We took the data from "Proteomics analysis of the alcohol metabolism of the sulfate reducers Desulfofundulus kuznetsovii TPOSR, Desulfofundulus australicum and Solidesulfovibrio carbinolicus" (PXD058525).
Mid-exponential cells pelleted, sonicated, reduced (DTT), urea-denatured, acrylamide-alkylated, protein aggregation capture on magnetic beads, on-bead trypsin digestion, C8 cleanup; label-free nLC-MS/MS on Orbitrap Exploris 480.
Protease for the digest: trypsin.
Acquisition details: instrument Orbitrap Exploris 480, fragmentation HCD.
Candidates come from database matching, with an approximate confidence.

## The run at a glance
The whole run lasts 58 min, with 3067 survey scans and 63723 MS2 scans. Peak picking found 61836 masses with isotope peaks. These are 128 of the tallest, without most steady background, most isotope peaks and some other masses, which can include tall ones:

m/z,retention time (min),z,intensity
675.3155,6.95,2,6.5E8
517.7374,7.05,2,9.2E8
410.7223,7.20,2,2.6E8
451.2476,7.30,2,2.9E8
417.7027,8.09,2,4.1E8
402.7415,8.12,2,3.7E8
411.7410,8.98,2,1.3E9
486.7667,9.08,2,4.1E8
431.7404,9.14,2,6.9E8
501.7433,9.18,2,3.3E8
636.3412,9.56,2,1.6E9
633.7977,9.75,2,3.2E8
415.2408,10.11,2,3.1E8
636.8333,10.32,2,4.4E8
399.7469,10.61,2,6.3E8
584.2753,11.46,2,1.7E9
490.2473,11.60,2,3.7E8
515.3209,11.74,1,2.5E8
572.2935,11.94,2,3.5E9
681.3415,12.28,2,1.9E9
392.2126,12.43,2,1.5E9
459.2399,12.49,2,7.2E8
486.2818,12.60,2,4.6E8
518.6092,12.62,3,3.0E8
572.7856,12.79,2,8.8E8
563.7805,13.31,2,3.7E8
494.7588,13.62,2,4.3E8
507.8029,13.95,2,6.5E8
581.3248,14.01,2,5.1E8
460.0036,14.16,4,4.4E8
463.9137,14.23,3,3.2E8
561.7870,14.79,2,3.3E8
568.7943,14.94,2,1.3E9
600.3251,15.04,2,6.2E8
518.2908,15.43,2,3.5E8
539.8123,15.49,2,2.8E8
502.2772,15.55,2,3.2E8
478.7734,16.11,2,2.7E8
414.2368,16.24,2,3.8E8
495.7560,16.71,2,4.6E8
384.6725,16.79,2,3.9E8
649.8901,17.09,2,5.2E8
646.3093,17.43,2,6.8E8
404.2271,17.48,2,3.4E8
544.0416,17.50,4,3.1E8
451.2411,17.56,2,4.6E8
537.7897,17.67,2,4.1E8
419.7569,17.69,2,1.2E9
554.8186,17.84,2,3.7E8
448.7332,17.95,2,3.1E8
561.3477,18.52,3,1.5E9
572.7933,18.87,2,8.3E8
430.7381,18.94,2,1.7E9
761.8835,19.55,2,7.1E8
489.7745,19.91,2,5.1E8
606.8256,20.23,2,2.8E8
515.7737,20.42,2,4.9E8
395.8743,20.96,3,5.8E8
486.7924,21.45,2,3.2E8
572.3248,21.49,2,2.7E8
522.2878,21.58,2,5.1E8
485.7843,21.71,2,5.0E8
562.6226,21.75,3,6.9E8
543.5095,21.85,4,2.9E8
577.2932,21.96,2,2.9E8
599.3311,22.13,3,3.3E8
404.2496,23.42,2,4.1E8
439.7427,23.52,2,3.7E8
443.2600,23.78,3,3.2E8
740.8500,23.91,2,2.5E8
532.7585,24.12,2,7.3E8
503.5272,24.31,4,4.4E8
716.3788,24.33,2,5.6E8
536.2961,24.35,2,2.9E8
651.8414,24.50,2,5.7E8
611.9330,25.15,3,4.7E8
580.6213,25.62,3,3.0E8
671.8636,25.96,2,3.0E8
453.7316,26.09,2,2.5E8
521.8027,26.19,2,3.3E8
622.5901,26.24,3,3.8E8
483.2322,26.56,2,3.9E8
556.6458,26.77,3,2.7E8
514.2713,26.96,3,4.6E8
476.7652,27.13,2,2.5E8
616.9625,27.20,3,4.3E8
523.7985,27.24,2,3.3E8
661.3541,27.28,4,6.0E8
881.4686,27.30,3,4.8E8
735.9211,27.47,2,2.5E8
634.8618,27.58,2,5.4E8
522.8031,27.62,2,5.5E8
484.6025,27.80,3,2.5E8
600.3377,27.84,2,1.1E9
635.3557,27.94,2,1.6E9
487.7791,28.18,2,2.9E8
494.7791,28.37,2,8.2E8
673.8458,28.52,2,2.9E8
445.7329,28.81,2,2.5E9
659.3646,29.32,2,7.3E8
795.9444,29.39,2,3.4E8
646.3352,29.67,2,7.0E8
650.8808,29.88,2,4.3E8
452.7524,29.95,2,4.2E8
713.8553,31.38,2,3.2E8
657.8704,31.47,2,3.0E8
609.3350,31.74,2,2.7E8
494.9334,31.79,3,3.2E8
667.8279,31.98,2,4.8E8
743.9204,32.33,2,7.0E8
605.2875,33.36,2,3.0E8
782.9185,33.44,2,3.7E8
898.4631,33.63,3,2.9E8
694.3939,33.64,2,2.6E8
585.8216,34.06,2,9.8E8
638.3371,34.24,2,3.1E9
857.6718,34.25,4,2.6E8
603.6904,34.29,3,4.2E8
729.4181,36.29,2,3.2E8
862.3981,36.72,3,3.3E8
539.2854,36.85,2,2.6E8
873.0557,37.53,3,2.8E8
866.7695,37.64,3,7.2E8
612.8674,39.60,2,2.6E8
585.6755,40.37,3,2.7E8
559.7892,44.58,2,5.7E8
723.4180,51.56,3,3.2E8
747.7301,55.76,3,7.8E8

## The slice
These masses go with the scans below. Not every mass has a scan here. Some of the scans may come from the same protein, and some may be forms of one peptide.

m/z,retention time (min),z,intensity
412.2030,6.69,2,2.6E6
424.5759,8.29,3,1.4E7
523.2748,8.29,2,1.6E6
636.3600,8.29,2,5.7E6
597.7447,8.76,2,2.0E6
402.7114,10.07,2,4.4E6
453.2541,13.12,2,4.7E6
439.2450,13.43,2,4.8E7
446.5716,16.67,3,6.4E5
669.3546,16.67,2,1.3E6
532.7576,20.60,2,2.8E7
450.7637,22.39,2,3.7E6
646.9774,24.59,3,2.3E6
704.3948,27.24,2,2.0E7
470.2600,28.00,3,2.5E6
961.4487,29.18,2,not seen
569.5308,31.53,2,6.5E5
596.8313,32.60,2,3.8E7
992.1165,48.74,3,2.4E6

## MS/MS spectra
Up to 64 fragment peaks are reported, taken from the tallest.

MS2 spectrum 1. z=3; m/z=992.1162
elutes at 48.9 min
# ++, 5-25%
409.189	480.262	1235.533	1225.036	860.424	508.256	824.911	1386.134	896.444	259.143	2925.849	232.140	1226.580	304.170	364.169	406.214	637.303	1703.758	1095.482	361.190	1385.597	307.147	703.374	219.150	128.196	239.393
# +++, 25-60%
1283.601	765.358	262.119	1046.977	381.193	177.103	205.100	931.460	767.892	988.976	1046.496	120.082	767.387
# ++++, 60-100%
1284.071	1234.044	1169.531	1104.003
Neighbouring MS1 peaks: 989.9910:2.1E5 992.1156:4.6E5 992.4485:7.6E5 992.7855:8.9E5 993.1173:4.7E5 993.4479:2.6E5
Fragment annotation: 232.140 -> y2, 361.190 -> y3, 765.358 -> y7, 767.387 -> y14^2+, 824.911 -> y15^2+, 860.424 -> y16^2+, 931.460 -> y18^2+, 988.976 -> y19^2+, 1046.496 -> y20^2+, 1104.003 -> y21^2+, 1283.601 -> y24^2+, 1385.597 -> y26^2+, 205.100 -> b2, 262.119 -> b3, 409.189 -> b4, 508.256 -> b5, 637.303 -> b6, 1169.531 -> b23^2+, 1234.044 -> b24^2+, 1095.482 -> y21-NH3^2+, 1225.036 -> b24-H2O^2+, 177.103 -> a2, 381.193 -> a4, 480.262 -> a5, 304.170 -> int GFV, 120.082 -> imm F, 767.892 -> y14^2+ iso1
Ranking: {"GFGFVEMDDDAAADEAIRALDGAEFEGR": "very strong, 99%"}
Protein: RNA-binding protein (C3Y92_04425, A0A4P6HHP0, Solidesulfovibrio carbinolicus)

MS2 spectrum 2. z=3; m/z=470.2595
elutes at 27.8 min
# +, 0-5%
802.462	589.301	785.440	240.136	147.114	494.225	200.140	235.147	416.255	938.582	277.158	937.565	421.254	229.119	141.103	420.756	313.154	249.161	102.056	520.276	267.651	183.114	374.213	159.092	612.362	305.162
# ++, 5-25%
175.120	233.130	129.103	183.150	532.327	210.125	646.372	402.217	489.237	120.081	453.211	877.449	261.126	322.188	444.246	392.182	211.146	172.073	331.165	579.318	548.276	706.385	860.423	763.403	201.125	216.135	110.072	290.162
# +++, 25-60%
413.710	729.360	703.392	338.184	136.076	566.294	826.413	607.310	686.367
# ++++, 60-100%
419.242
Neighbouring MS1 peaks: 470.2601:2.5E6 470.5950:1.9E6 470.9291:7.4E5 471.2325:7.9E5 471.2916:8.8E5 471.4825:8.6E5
Fragment annotation: 175.120 -> y1, 322.188 -> y2, 419.242 -> y3, 210.125 -> y3^2+, 532.327 -> y4, 646.372 -> y5, 703.392 -> y6, 802.462 -> y7, 216.135 -> b2, 331.165 -> b3, 444.246 -> b4, 607.310 -> b5, 706.385 -> b6, 763.403 -> b7, 877.449 -> b8, 305.162 -> y2-NH3, 402.217 -> y3-NH3, 686.367 -> y6-NH3, 785.440 -> y7-NH3, 313.154 -> b3-H2O, 589.301 -> b5-H2O, 860.423 -> b8-NH3, 416.255 -> a4, 579.318 -> a5, 172.073 -> int GN, 183.150 -> int LP-CO, 201.125 -> int N(+0.98)I-CO, 211.146 -> int LP, 229.119 -> int N(+0.98)I, 249.161 -> int IY-CO, 277.158 -> int IY, 392.182 -> int N(+0.98)IY, 520.276 -> int KN(+0.98)IY, 120.081 -> imm F, 136.076 -> imm Y
Ranking: {"SKN(+0.98)IYVGNLPFR": "very strong, 99%"}
Protein: RNA-binding protein (C3Y92_04425, A0A4P6HHP0, Solidesulfovibrio carbinolicus)

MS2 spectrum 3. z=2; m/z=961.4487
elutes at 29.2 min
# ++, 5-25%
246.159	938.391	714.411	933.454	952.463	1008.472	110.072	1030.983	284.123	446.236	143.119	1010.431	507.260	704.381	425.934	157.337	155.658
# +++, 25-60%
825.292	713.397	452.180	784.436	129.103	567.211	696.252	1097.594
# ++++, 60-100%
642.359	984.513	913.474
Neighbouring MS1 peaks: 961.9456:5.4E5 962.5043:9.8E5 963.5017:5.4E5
Fragment annotation: 246.159 -> y2, 446.236 -> y4, 642.359 -> y6, 713.397 -> y7, 784.436 -> y8, 913.474 -> y9, 984.513 -> y10, 1097.594 -> y11, 452.180 -> b5, 567.211 -> b6, 696.252 -> b7, 825.292 -> b8, 938.391 -> b9, 284.123 -> int GPE
Ranking: {"(-17.03)-QGGPEDEEIAEAAPVAEAR": "very strong, 99%"}
Protein: Large ribosomal subunit protein bL9 (rplI, A0A4P6HLC9, Solidesulfovibrio carbinolicus)

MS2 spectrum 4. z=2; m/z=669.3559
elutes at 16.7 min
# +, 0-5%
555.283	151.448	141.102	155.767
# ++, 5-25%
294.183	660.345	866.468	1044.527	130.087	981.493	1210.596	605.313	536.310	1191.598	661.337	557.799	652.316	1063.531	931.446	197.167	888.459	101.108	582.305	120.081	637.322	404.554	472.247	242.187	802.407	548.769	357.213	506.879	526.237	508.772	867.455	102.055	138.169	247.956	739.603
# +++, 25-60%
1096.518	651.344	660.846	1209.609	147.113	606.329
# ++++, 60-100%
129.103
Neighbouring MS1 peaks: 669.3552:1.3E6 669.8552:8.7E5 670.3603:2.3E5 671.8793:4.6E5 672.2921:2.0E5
Fragment annotation: 147.113 -> y1, 294.183 -> y2, 536.310 -> y4, 651.344 -> y5, 866.468 -> y7, 981.493 -> y8, 1096.518 -> y9, 548.769 -> y9^2+, 1209.609 -> y10, 605.313 -> y10^2+, 242.187 -> b2, 357.213 -> b3, 472.247 -> b4, 802.407 -> b7, 931.446 -> b8, 1044.527 -> b9, 1191.598 -> b10, 129.103 -> y1-H2O, 130.087 -> y1-NH3, 101.108 -> a1, 660.345 -> p-H2O^2+, 660.846 -> p-NH3^2+, 102.055 -> imm E, 120.081 -> imm F
Ranking: {"KLDDSKDELFK": "very strong, 99%"}
Protein: Large ribosomal subunit protein uL29 (rpmC, A0A1M6G8I7, Desulfofundulus thermosubterraneus)

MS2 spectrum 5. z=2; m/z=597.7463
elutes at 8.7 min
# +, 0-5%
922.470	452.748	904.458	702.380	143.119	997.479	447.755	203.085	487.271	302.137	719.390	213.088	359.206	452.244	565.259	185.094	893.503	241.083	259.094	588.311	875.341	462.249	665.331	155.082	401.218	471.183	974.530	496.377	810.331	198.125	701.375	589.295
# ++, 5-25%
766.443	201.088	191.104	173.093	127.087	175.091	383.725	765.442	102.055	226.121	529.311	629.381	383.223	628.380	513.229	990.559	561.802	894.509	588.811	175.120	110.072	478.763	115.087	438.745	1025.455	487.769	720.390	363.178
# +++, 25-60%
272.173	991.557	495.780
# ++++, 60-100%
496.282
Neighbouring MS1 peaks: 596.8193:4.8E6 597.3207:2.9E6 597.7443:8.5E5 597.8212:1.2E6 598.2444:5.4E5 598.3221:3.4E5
Fragment annotation: 191.104 -> y2, 201.088 -> b2, 875.341 -> b9, 302.137 -> y3-H2O, 173.093 -> a2, 102.055 -> imm E
Ranking: {"AEADGNSTEETA": "moderate, 65%"}
Protein: Large ribosomal subunit protein bL9 (rplI, A0A4P6HLC9, Solidesulfovibrio carbinolicus), if the peptide is right

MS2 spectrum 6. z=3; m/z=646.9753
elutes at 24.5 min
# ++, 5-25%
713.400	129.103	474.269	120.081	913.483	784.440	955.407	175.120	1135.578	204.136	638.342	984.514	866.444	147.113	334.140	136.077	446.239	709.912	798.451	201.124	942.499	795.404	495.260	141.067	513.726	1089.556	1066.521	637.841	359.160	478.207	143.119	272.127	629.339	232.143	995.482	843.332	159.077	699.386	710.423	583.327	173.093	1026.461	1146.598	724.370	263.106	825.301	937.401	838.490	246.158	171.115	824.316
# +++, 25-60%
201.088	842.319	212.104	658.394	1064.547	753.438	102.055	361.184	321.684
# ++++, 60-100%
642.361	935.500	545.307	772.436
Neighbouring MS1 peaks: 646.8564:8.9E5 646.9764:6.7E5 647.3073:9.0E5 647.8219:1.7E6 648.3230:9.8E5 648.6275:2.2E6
Compared with scan 3, this peptide measures about 17.02 Da heavier. The peaks in common include scan 3's y2, y4, y6, y7, y8, y9 and y10. Shifted by that mass: that scan's b8 to 842.319, b9 to 955.407.
Fragment annotation: 175.120 -> y1, 246.158 -> y2, 446.239 -> y4, 545.307 -> y5, 642.361 -> y6, 321.684 -> y6^2+, 713.400 -> y7, 784.440 -> y8, 913.483 -> y9, 984.514 -> y10, 842.319 -> b8, 955.407 -> b9, 824.316 -> b8-H2O, 825.301 -> b8-NH3, 937.401 -> b9-H2O, 212.104 -> int GGP, 272.127 -> int AEA, 102.055 -> imm E
Ranking: {"QGGPEDEEIAEAAPVAEAR": "very strong, 99%"}
Protein: Large ribosomal subunit protein bL9 (rplI, A0A4P6HLC9, Solidesulfovibrio carbinolicus)
Further peaks fit a co-eluting peptide: GTAEYNLALGER, charge 2, m/z 647.33; its peaks: 159.077 -> b2, 359.160 -> b4, 361.184 -> y3, 474.269 -> y4, 658.394 -> y6, 772.436 -> y7, 935.500 -> y8, 1064.547 -> y9, 1135.578 -> y10

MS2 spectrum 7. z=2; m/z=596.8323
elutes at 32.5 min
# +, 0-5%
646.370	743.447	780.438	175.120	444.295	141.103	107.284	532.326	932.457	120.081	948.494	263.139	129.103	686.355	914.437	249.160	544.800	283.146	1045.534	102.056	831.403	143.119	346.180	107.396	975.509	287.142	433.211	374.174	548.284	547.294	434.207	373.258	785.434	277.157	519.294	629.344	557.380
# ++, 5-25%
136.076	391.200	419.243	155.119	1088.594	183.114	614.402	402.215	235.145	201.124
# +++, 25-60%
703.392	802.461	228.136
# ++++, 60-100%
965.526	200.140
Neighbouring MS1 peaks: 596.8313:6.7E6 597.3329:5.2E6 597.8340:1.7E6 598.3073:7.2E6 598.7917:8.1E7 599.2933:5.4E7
Compared with scan 2, this peptide measures about 216.11 Da lighter. The peaks in common include scan 2's y1, y3, y4, y5, y6 and y7. Shifted by that mass: scan 2's b4 to 228.136 (b2 here), b5 to 391.200 (b3 here), b7 to 547.294 (b5 here).
Fragment annotation: 175.120 -> y1, 419.243 -> y3, 532.326 -> y4, 646.370 -> y5, 703.392 -> y6, 802.461 -> y7, 965.526 -> y8, 228.136 -> b2, 391.200 -> b3, 547.294 -> b5, 402.215 -> y3-NH3, 629.344 -> y5-NH3, 785.434 -> y7-NH3, 948.494 -> y8-NH3, 374.174 -> b3-NH3, 200.140 -> a2, 519.294 -> a5, 235.145 -> int YV-CO, 249.160 -> int IY-CO, 263.139 -> int YV, 277.157 -> int IY, 434.207 -> int YVGN, 120.081 -> imm F, 136.076 -> imm Y
Ranking: {"NIYVGNLPFR": "very strong, 99%"}
Protein: RNA-binding protein (C3Y92_04425, A0A4P6HHP0, Solidesulfovibrio carbinolicus)
Further peaks fit a co-eluting peptide: DIYRPGETLEGLAVVR, charge 3, m/z 596.67; its peaks: 373.258 -> y3, 444.295 -> y4, 548.284 -> b4, 557.380 -> y5, 614.402 -> y6, 743.447 -> y7, 831.403 -> b7, 932.457 -> b8, 1045.534 -> b9

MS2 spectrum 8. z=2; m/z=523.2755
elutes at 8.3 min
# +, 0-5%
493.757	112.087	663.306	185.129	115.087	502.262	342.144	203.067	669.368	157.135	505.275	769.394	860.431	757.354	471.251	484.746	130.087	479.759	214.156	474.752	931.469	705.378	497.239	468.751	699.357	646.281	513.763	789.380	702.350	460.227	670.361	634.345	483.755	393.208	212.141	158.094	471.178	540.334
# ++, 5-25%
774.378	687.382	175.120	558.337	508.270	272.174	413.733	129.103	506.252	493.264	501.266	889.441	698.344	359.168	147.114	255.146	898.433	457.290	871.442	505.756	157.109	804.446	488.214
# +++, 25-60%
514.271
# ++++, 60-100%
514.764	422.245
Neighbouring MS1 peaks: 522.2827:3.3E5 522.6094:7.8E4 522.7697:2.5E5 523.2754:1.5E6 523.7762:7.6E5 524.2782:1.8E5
Fragment annotation: 175.120 -> y1, 272.174 -> y2, 457.290 -> y4, 558.337 -> y5, 687.382 -> y6, 422.245 -> y7^2+, 479.759 -> y8^2+, 203.067 -> b2, 359.168 -> b3, 488.214 -> b4, 646.281 -> b6, 774.378 -> b7, 157.109 -> y1-H2O, 158.094 -> y1-NH3, 255.146 -> y2-NH3, 669.368 -> y6-H2O, 670.361 -> y6-NH3, 413.733 -> y7-NH3^2+, 471.251 -> y8-NH3^2+, 342.144 -> b3-NH3, 757.354 -> b7-NH3, 514.271 -> p-H2O^2+, 514.764 -> p-NH3^2+, 112.087 -> imm R-NH3
Ranking: {"SDRETGKPR": "very strong, 99%"}
Protein: RNA-binding protein (C3Y92_04425, A0A4P6HHP0, Solidesulfovibrio carbinolicus)

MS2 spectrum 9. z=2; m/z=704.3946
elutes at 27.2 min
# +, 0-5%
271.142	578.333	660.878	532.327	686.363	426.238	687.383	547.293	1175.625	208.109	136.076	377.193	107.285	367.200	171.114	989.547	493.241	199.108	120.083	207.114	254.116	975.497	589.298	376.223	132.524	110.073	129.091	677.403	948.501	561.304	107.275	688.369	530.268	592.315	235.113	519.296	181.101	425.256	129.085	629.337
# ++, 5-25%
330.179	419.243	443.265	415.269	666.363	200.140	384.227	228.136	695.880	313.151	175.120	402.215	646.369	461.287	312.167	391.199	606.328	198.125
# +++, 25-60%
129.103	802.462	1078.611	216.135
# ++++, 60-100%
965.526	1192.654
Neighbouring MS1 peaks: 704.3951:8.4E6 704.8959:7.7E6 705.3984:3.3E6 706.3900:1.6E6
Compared with scan 2, the neutral mass is about 0.98 Da lighter. Shared peaks include scan 2's b2, y1, y3, y4, y5 and y7. Shifted by that mass: scan 2's b3 to 330.179, b4 to 443.265, b5 to 606.328.
Fragment annotation: 175.120 -> y1, 419.243 -> y3, 532.327 -> y4, 646.369 -> y5, 802.462 -> y7, 965.526 -> y8, 1078.611 -> y9, 1192.654 -> y10, 660.878 -> y11^2+, 216.135 -> b2, 330.179 -> b3, 443.265 -> b4, 606.328 -> b5, 989.547 -> b9, 402.215 -> y3-NH3, 686.363 -> y6-NH3, 948.501 -> y8-NH3, 1175.625 -> y10-NH3, 198.125 -> b2-H2O, 199.108 -> b2-NH3, 312.167 -> b3-H2O, 313.151 -> b3-NH3, 425.256 -> b4-H2O, 426.238 -> b4-NH3, 589.298 -> b5-NH3, 687.383 -> b6-H2O, 688.369 -> b6-NH3, 415.269 -> a4, 578.333 -> a5, 695.880 -> p-NH3^2+, 200.140 -> int NI-CO, 228.136 -> int NI, 271.142 -> int VGN, 376.223 -> int IYV, 384.227 -> int VGNL, 391.199 -> int NIY, 519.296 -> int KNIY, 120.083 -> imm F, 136.076 -> imm Y
Ranking: {"SKNIYVGNLPFR": "very strong, 99%"}
Protein: RNA-binding protein (C3Y92_04425, A0A4P6HHP0, Solidesulfovibrio carbinolicus)

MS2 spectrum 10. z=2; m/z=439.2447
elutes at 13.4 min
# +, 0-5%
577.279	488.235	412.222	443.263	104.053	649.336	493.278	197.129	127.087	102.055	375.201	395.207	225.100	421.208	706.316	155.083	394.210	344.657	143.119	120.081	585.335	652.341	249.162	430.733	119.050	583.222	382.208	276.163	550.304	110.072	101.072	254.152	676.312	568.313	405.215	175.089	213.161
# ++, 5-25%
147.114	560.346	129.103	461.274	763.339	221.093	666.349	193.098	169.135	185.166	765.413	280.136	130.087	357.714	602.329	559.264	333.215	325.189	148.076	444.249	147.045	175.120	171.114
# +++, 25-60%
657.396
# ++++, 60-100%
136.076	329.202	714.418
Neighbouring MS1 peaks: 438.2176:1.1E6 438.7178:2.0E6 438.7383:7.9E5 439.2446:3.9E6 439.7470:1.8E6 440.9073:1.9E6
Fragment annotation: 147.114 -> y1, 333.215 -> y3, 461.274 -> y4, 560.346 -> y5, 657.396 -> y6, 329.202 -> y6^2+, 714.418 -> y7, 357.714 -> y7^2+, 221.093 -> b2, 129.103 -> y1-H2O, 130.087 -> y1-NH3, 443.263 -> y4-H2O, 444.249 -> y4-NH3, 193.098 -> a2, 430.733 -> p-NH3^2+, 127.087 -> int GP-CO, 155.083 -> int GP, 169.135 -> int PV-CO, 197.129 -> int PV, 254.152 -> int GPV, 325.189 -> int PVQ, 382.208 -> int GPVQ, 412.222 -> int PVQS, 101.072 -> imm Q, 136.076 -> imm Y
Ranking: {"YGPVQSVK": "very strong, 99%"}
Protein: RNA-binding protein (C3Y92_04425, A0A4P6HHP0, Solidesulfovibrio carbinolicus)

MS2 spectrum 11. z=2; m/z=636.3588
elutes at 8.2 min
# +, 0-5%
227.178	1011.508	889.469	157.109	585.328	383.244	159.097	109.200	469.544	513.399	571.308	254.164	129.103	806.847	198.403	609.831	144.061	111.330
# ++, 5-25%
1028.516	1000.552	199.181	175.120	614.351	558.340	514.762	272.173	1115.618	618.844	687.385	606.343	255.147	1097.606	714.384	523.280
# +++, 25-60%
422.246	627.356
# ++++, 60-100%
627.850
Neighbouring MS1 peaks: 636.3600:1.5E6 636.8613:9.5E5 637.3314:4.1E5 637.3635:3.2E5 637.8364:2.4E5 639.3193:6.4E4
Relative to scan 8, this peptide measures about 226.17 Da heavier. The peaks in common include that scan's y1, y2, y5, y6 and y7^2+. Shifted by that mass: scan 8's b4 to 714.384 (b6 here), b7 to 1000.552 (b9 here).
Fragment annotation: 175.120 -> y1, 272.173 -> y2, 558.340 -> y5, 687.385 -> y6, 422.246 -> y7^2+, 523.280 -> y9^2+, 227.178 -> b2, 714.384 -> b6, 1000.552 -> b9, 1097.606 -> b10, 157.109 -> y1-H2O, 254.164 -> y2-H2O, 255.147 -> y2-NH3, 383.244 -> y3-NH3, 1028.516 -> y9-NH3, 514.762 -> y9-NH3^2+, 571.308 -> y10-NH3^2+, 199.181 -> a2, 627.356 -> p-H2O^2+, 627.850 -> p-NH3^2+
Ranking: {"LISDRETGKPR": "very strong, 99%"}
Protein: RNA-binding protein (C3Y92_04425, A0A4P6HHP0, Solidesulfovibrio carbinolicus)

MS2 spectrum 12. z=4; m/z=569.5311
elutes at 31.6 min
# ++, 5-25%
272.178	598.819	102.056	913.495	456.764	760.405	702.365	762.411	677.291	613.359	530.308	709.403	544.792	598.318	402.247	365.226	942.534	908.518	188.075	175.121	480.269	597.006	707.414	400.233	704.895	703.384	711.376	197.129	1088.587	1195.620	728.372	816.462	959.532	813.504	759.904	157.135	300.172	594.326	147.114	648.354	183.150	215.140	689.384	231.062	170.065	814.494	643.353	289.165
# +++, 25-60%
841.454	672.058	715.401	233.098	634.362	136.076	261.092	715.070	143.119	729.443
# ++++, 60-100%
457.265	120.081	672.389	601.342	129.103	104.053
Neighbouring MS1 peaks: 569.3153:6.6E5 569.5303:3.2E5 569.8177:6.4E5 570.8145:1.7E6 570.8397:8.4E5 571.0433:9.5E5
Fragment annotation: no assignments
Ranking: unidentified

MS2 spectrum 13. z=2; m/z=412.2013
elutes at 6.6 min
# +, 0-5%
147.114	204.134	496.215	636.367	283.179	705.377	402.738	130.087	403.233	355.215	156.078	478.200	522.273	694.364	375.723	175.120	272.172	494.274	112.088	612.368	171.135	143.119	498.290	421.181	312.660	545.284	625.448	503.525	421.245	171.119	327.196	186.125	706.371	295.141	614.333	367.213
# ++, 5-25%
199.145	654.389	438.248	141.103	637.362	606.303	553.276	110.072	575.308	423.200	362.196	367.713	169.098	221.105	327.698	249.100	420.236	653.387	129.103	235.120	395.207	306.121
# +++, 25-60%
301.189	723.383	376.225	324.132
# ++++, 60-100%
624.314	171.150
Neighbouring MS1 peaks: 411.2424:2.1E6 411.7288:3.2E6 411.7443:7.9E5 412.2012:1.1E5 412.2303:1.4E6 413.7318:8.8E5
Fragment annotation: no assignments
Ranking: no peptide assigned

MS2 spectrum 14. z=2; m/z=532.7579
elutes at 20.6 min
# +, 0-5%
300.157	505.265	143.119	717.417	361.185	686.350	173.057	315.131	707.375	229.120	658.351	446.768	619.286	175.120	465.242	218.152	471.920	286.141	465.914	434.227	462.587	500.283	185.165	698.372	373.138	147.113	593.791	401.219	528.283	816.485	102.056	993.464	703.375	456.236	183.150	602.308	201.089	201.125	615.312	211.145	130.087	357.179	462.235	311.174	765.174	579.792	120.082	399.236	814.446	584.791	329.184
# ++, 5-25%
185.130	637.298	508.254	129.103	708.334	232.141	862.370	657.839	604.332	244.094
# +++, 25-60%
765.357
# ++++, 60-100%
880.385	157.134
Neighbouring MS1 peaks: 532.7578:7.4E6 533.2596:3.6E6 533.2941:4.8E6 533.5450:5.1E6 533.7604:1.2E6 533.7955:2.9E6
Compared with scan 1, this peptide measures about 1909.83 Da lighter. Recurring here: scan 1's y2, y3 and y7.
Fragment annotation: 175.120 -> y1, 232.141 -> y2, 361.185 -> y3, 508.254 -> y4, 637.298 -> y5, 708.334 -> y6, 765.357 -> y7, 880.385 -> y8, 993.464 -> y9, 185.130 -> b2, 300.157 -> b3, 357.179 -> b4, 619.286 -> y5-H2O, 862.370 -> y8-H2O, 157.134 -> a2, 329.184 -> a4, 173.057 -> int DG, 201.089 -> int AE, 201.125 -> int LD-CO, 229.120 -> int LD, 244.094 -> int DGA, 286.141 -> int LDG, 373.138 -> int DGAE, 102.056 -> imm E, 120.082 -> imm F
Ranking: {"ALDGAEFEGR": "very strong, 99%"}
Protein: RNA-binding protein (C3Y92_04425, A0A4P6HHP0, Solidesulfovibrio carbinolicus)

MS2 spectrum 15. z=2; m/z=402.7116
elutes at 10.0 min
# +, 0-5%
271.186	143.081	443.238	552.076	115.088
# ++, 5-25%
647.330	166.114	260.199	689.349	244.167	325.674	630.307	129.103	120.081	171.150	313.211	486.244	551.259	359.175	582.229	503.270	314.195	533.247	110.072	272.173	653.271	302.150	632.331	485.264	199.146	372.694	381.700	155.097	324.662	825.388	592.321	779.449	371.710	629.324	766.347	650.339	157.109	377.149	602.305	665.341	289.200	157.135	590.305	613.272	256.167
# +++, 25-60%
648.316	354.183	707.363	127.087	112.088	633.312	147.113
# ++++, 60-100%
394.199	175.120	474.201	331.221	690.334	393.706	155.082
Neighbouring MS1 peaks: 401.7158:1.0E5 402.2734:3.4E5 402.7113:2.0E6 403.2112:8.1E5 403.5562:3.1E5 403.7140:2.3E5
Fragment annotation: no assignments
Ranking: none found

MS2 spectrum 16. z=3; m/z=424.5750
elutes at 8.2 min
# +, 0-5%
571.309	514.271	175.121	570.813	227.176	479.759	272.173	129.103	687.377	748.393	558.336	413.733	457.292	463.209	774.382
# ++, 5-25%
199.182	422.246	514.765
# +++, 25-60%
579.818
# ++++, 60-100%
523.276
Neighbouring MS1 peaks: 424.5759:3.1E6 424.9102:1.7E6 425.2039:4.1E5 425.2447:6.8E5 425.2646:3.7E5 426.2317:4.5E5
The same neutral mass as scan 11, in a different charge state and at about the same time. The peaks in common include that scan's b2, y1, y2, y5, y6, y7^2+ and y9^2+.
Fragment annotation: 175.121 -> y1, 272.173 -> y2, 457.292 -> y4, 558.336 -> y5, 687.377 -> y6, 422.246 -> y7^2+, 479.759 -> y8^2+, 523.276 -> y9^2+, 579.818 -> y10^2+, 227.176 -> b2, 413.733 -> y7-NH3^2+, 514.271 -> y9-H2O^2+, 514.765 -> y9-NH3^2+, 570.813 -> y10-H2O^2+, 571.309 -> y10-NH3^2+, 199.182 -> a2
Ranking: {"LISDRETGKPR": "very strong, 99%"}
Protein: RNA-binding protein (C3Y92_04425, A0A4P6HHP0, Solidesulfovibrio carbinolicus)

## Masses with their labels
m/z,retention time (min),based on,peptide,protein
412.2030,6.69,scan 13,unlabelled,-
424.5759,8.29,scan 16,LISDRETGKPR,RNA-binding protein (A0A4P6HHP0)
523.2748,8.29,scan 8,SDRETGKPR,RNA-binding protein (A0A4P6HHP0)
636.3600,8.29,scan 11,LISDRETGKPR,RNA-binding protein (A0A4P6HHP0)
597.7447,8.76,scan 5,AEADGNSTEETA (uncertain),"rplI, if the peptide is right"
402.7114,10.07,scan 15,unlabelled,-
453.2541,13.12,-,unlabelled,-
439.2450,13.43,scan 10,YGPVQSVK,RNA-binding protein (A0A4P6HHP0)
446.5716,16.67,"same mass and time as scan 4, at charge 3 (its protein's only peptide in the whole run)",KLDDSKDELFK,rpmC (rests on one peptide)
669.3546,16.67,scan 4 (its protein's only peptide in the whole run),KLDDSKDELFK,rpmC (rests on one peptide)
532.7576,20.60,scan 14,ALDGAEFEGR,RNA-binding protein (A0A4P6HHP0)
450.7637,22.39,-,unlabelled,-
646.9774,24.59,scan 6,QGGPEDEEIAEAAPVAEAR,rplI
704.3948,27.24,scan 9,SKNIYVGNLPFR,RNA-binding protein (A0A4P6HHP0)
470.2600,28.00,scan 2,SKN(+0.98)IYVGNLPFR,RNA-binding protein (A0A4P6HHP0)
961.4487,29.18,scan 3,(-17.03)-QGGPEDEEIAEAAPVAEAR,rplI
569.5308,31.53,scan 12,unlabelled,-
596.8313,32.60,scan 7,NIYVGNLPFR,RNA-binding protein (A0A4P6HHP0)
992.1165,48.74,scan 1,GFGFVEMDDDAAADEAIRALDGAEFEGR,RNA-binding protein (A0A4P6HHP0)

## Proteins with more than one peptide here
- Scans 1, 2, 7, 8, 9, 10, 11, 14 and 16: 7 peptides of RNA-binding protein (C3Y92_04425, A0A4P6HHP0, Solidesulfovibrio carbinolicus). These scans cover residues 2-13 and 26-72 of its 92 residues.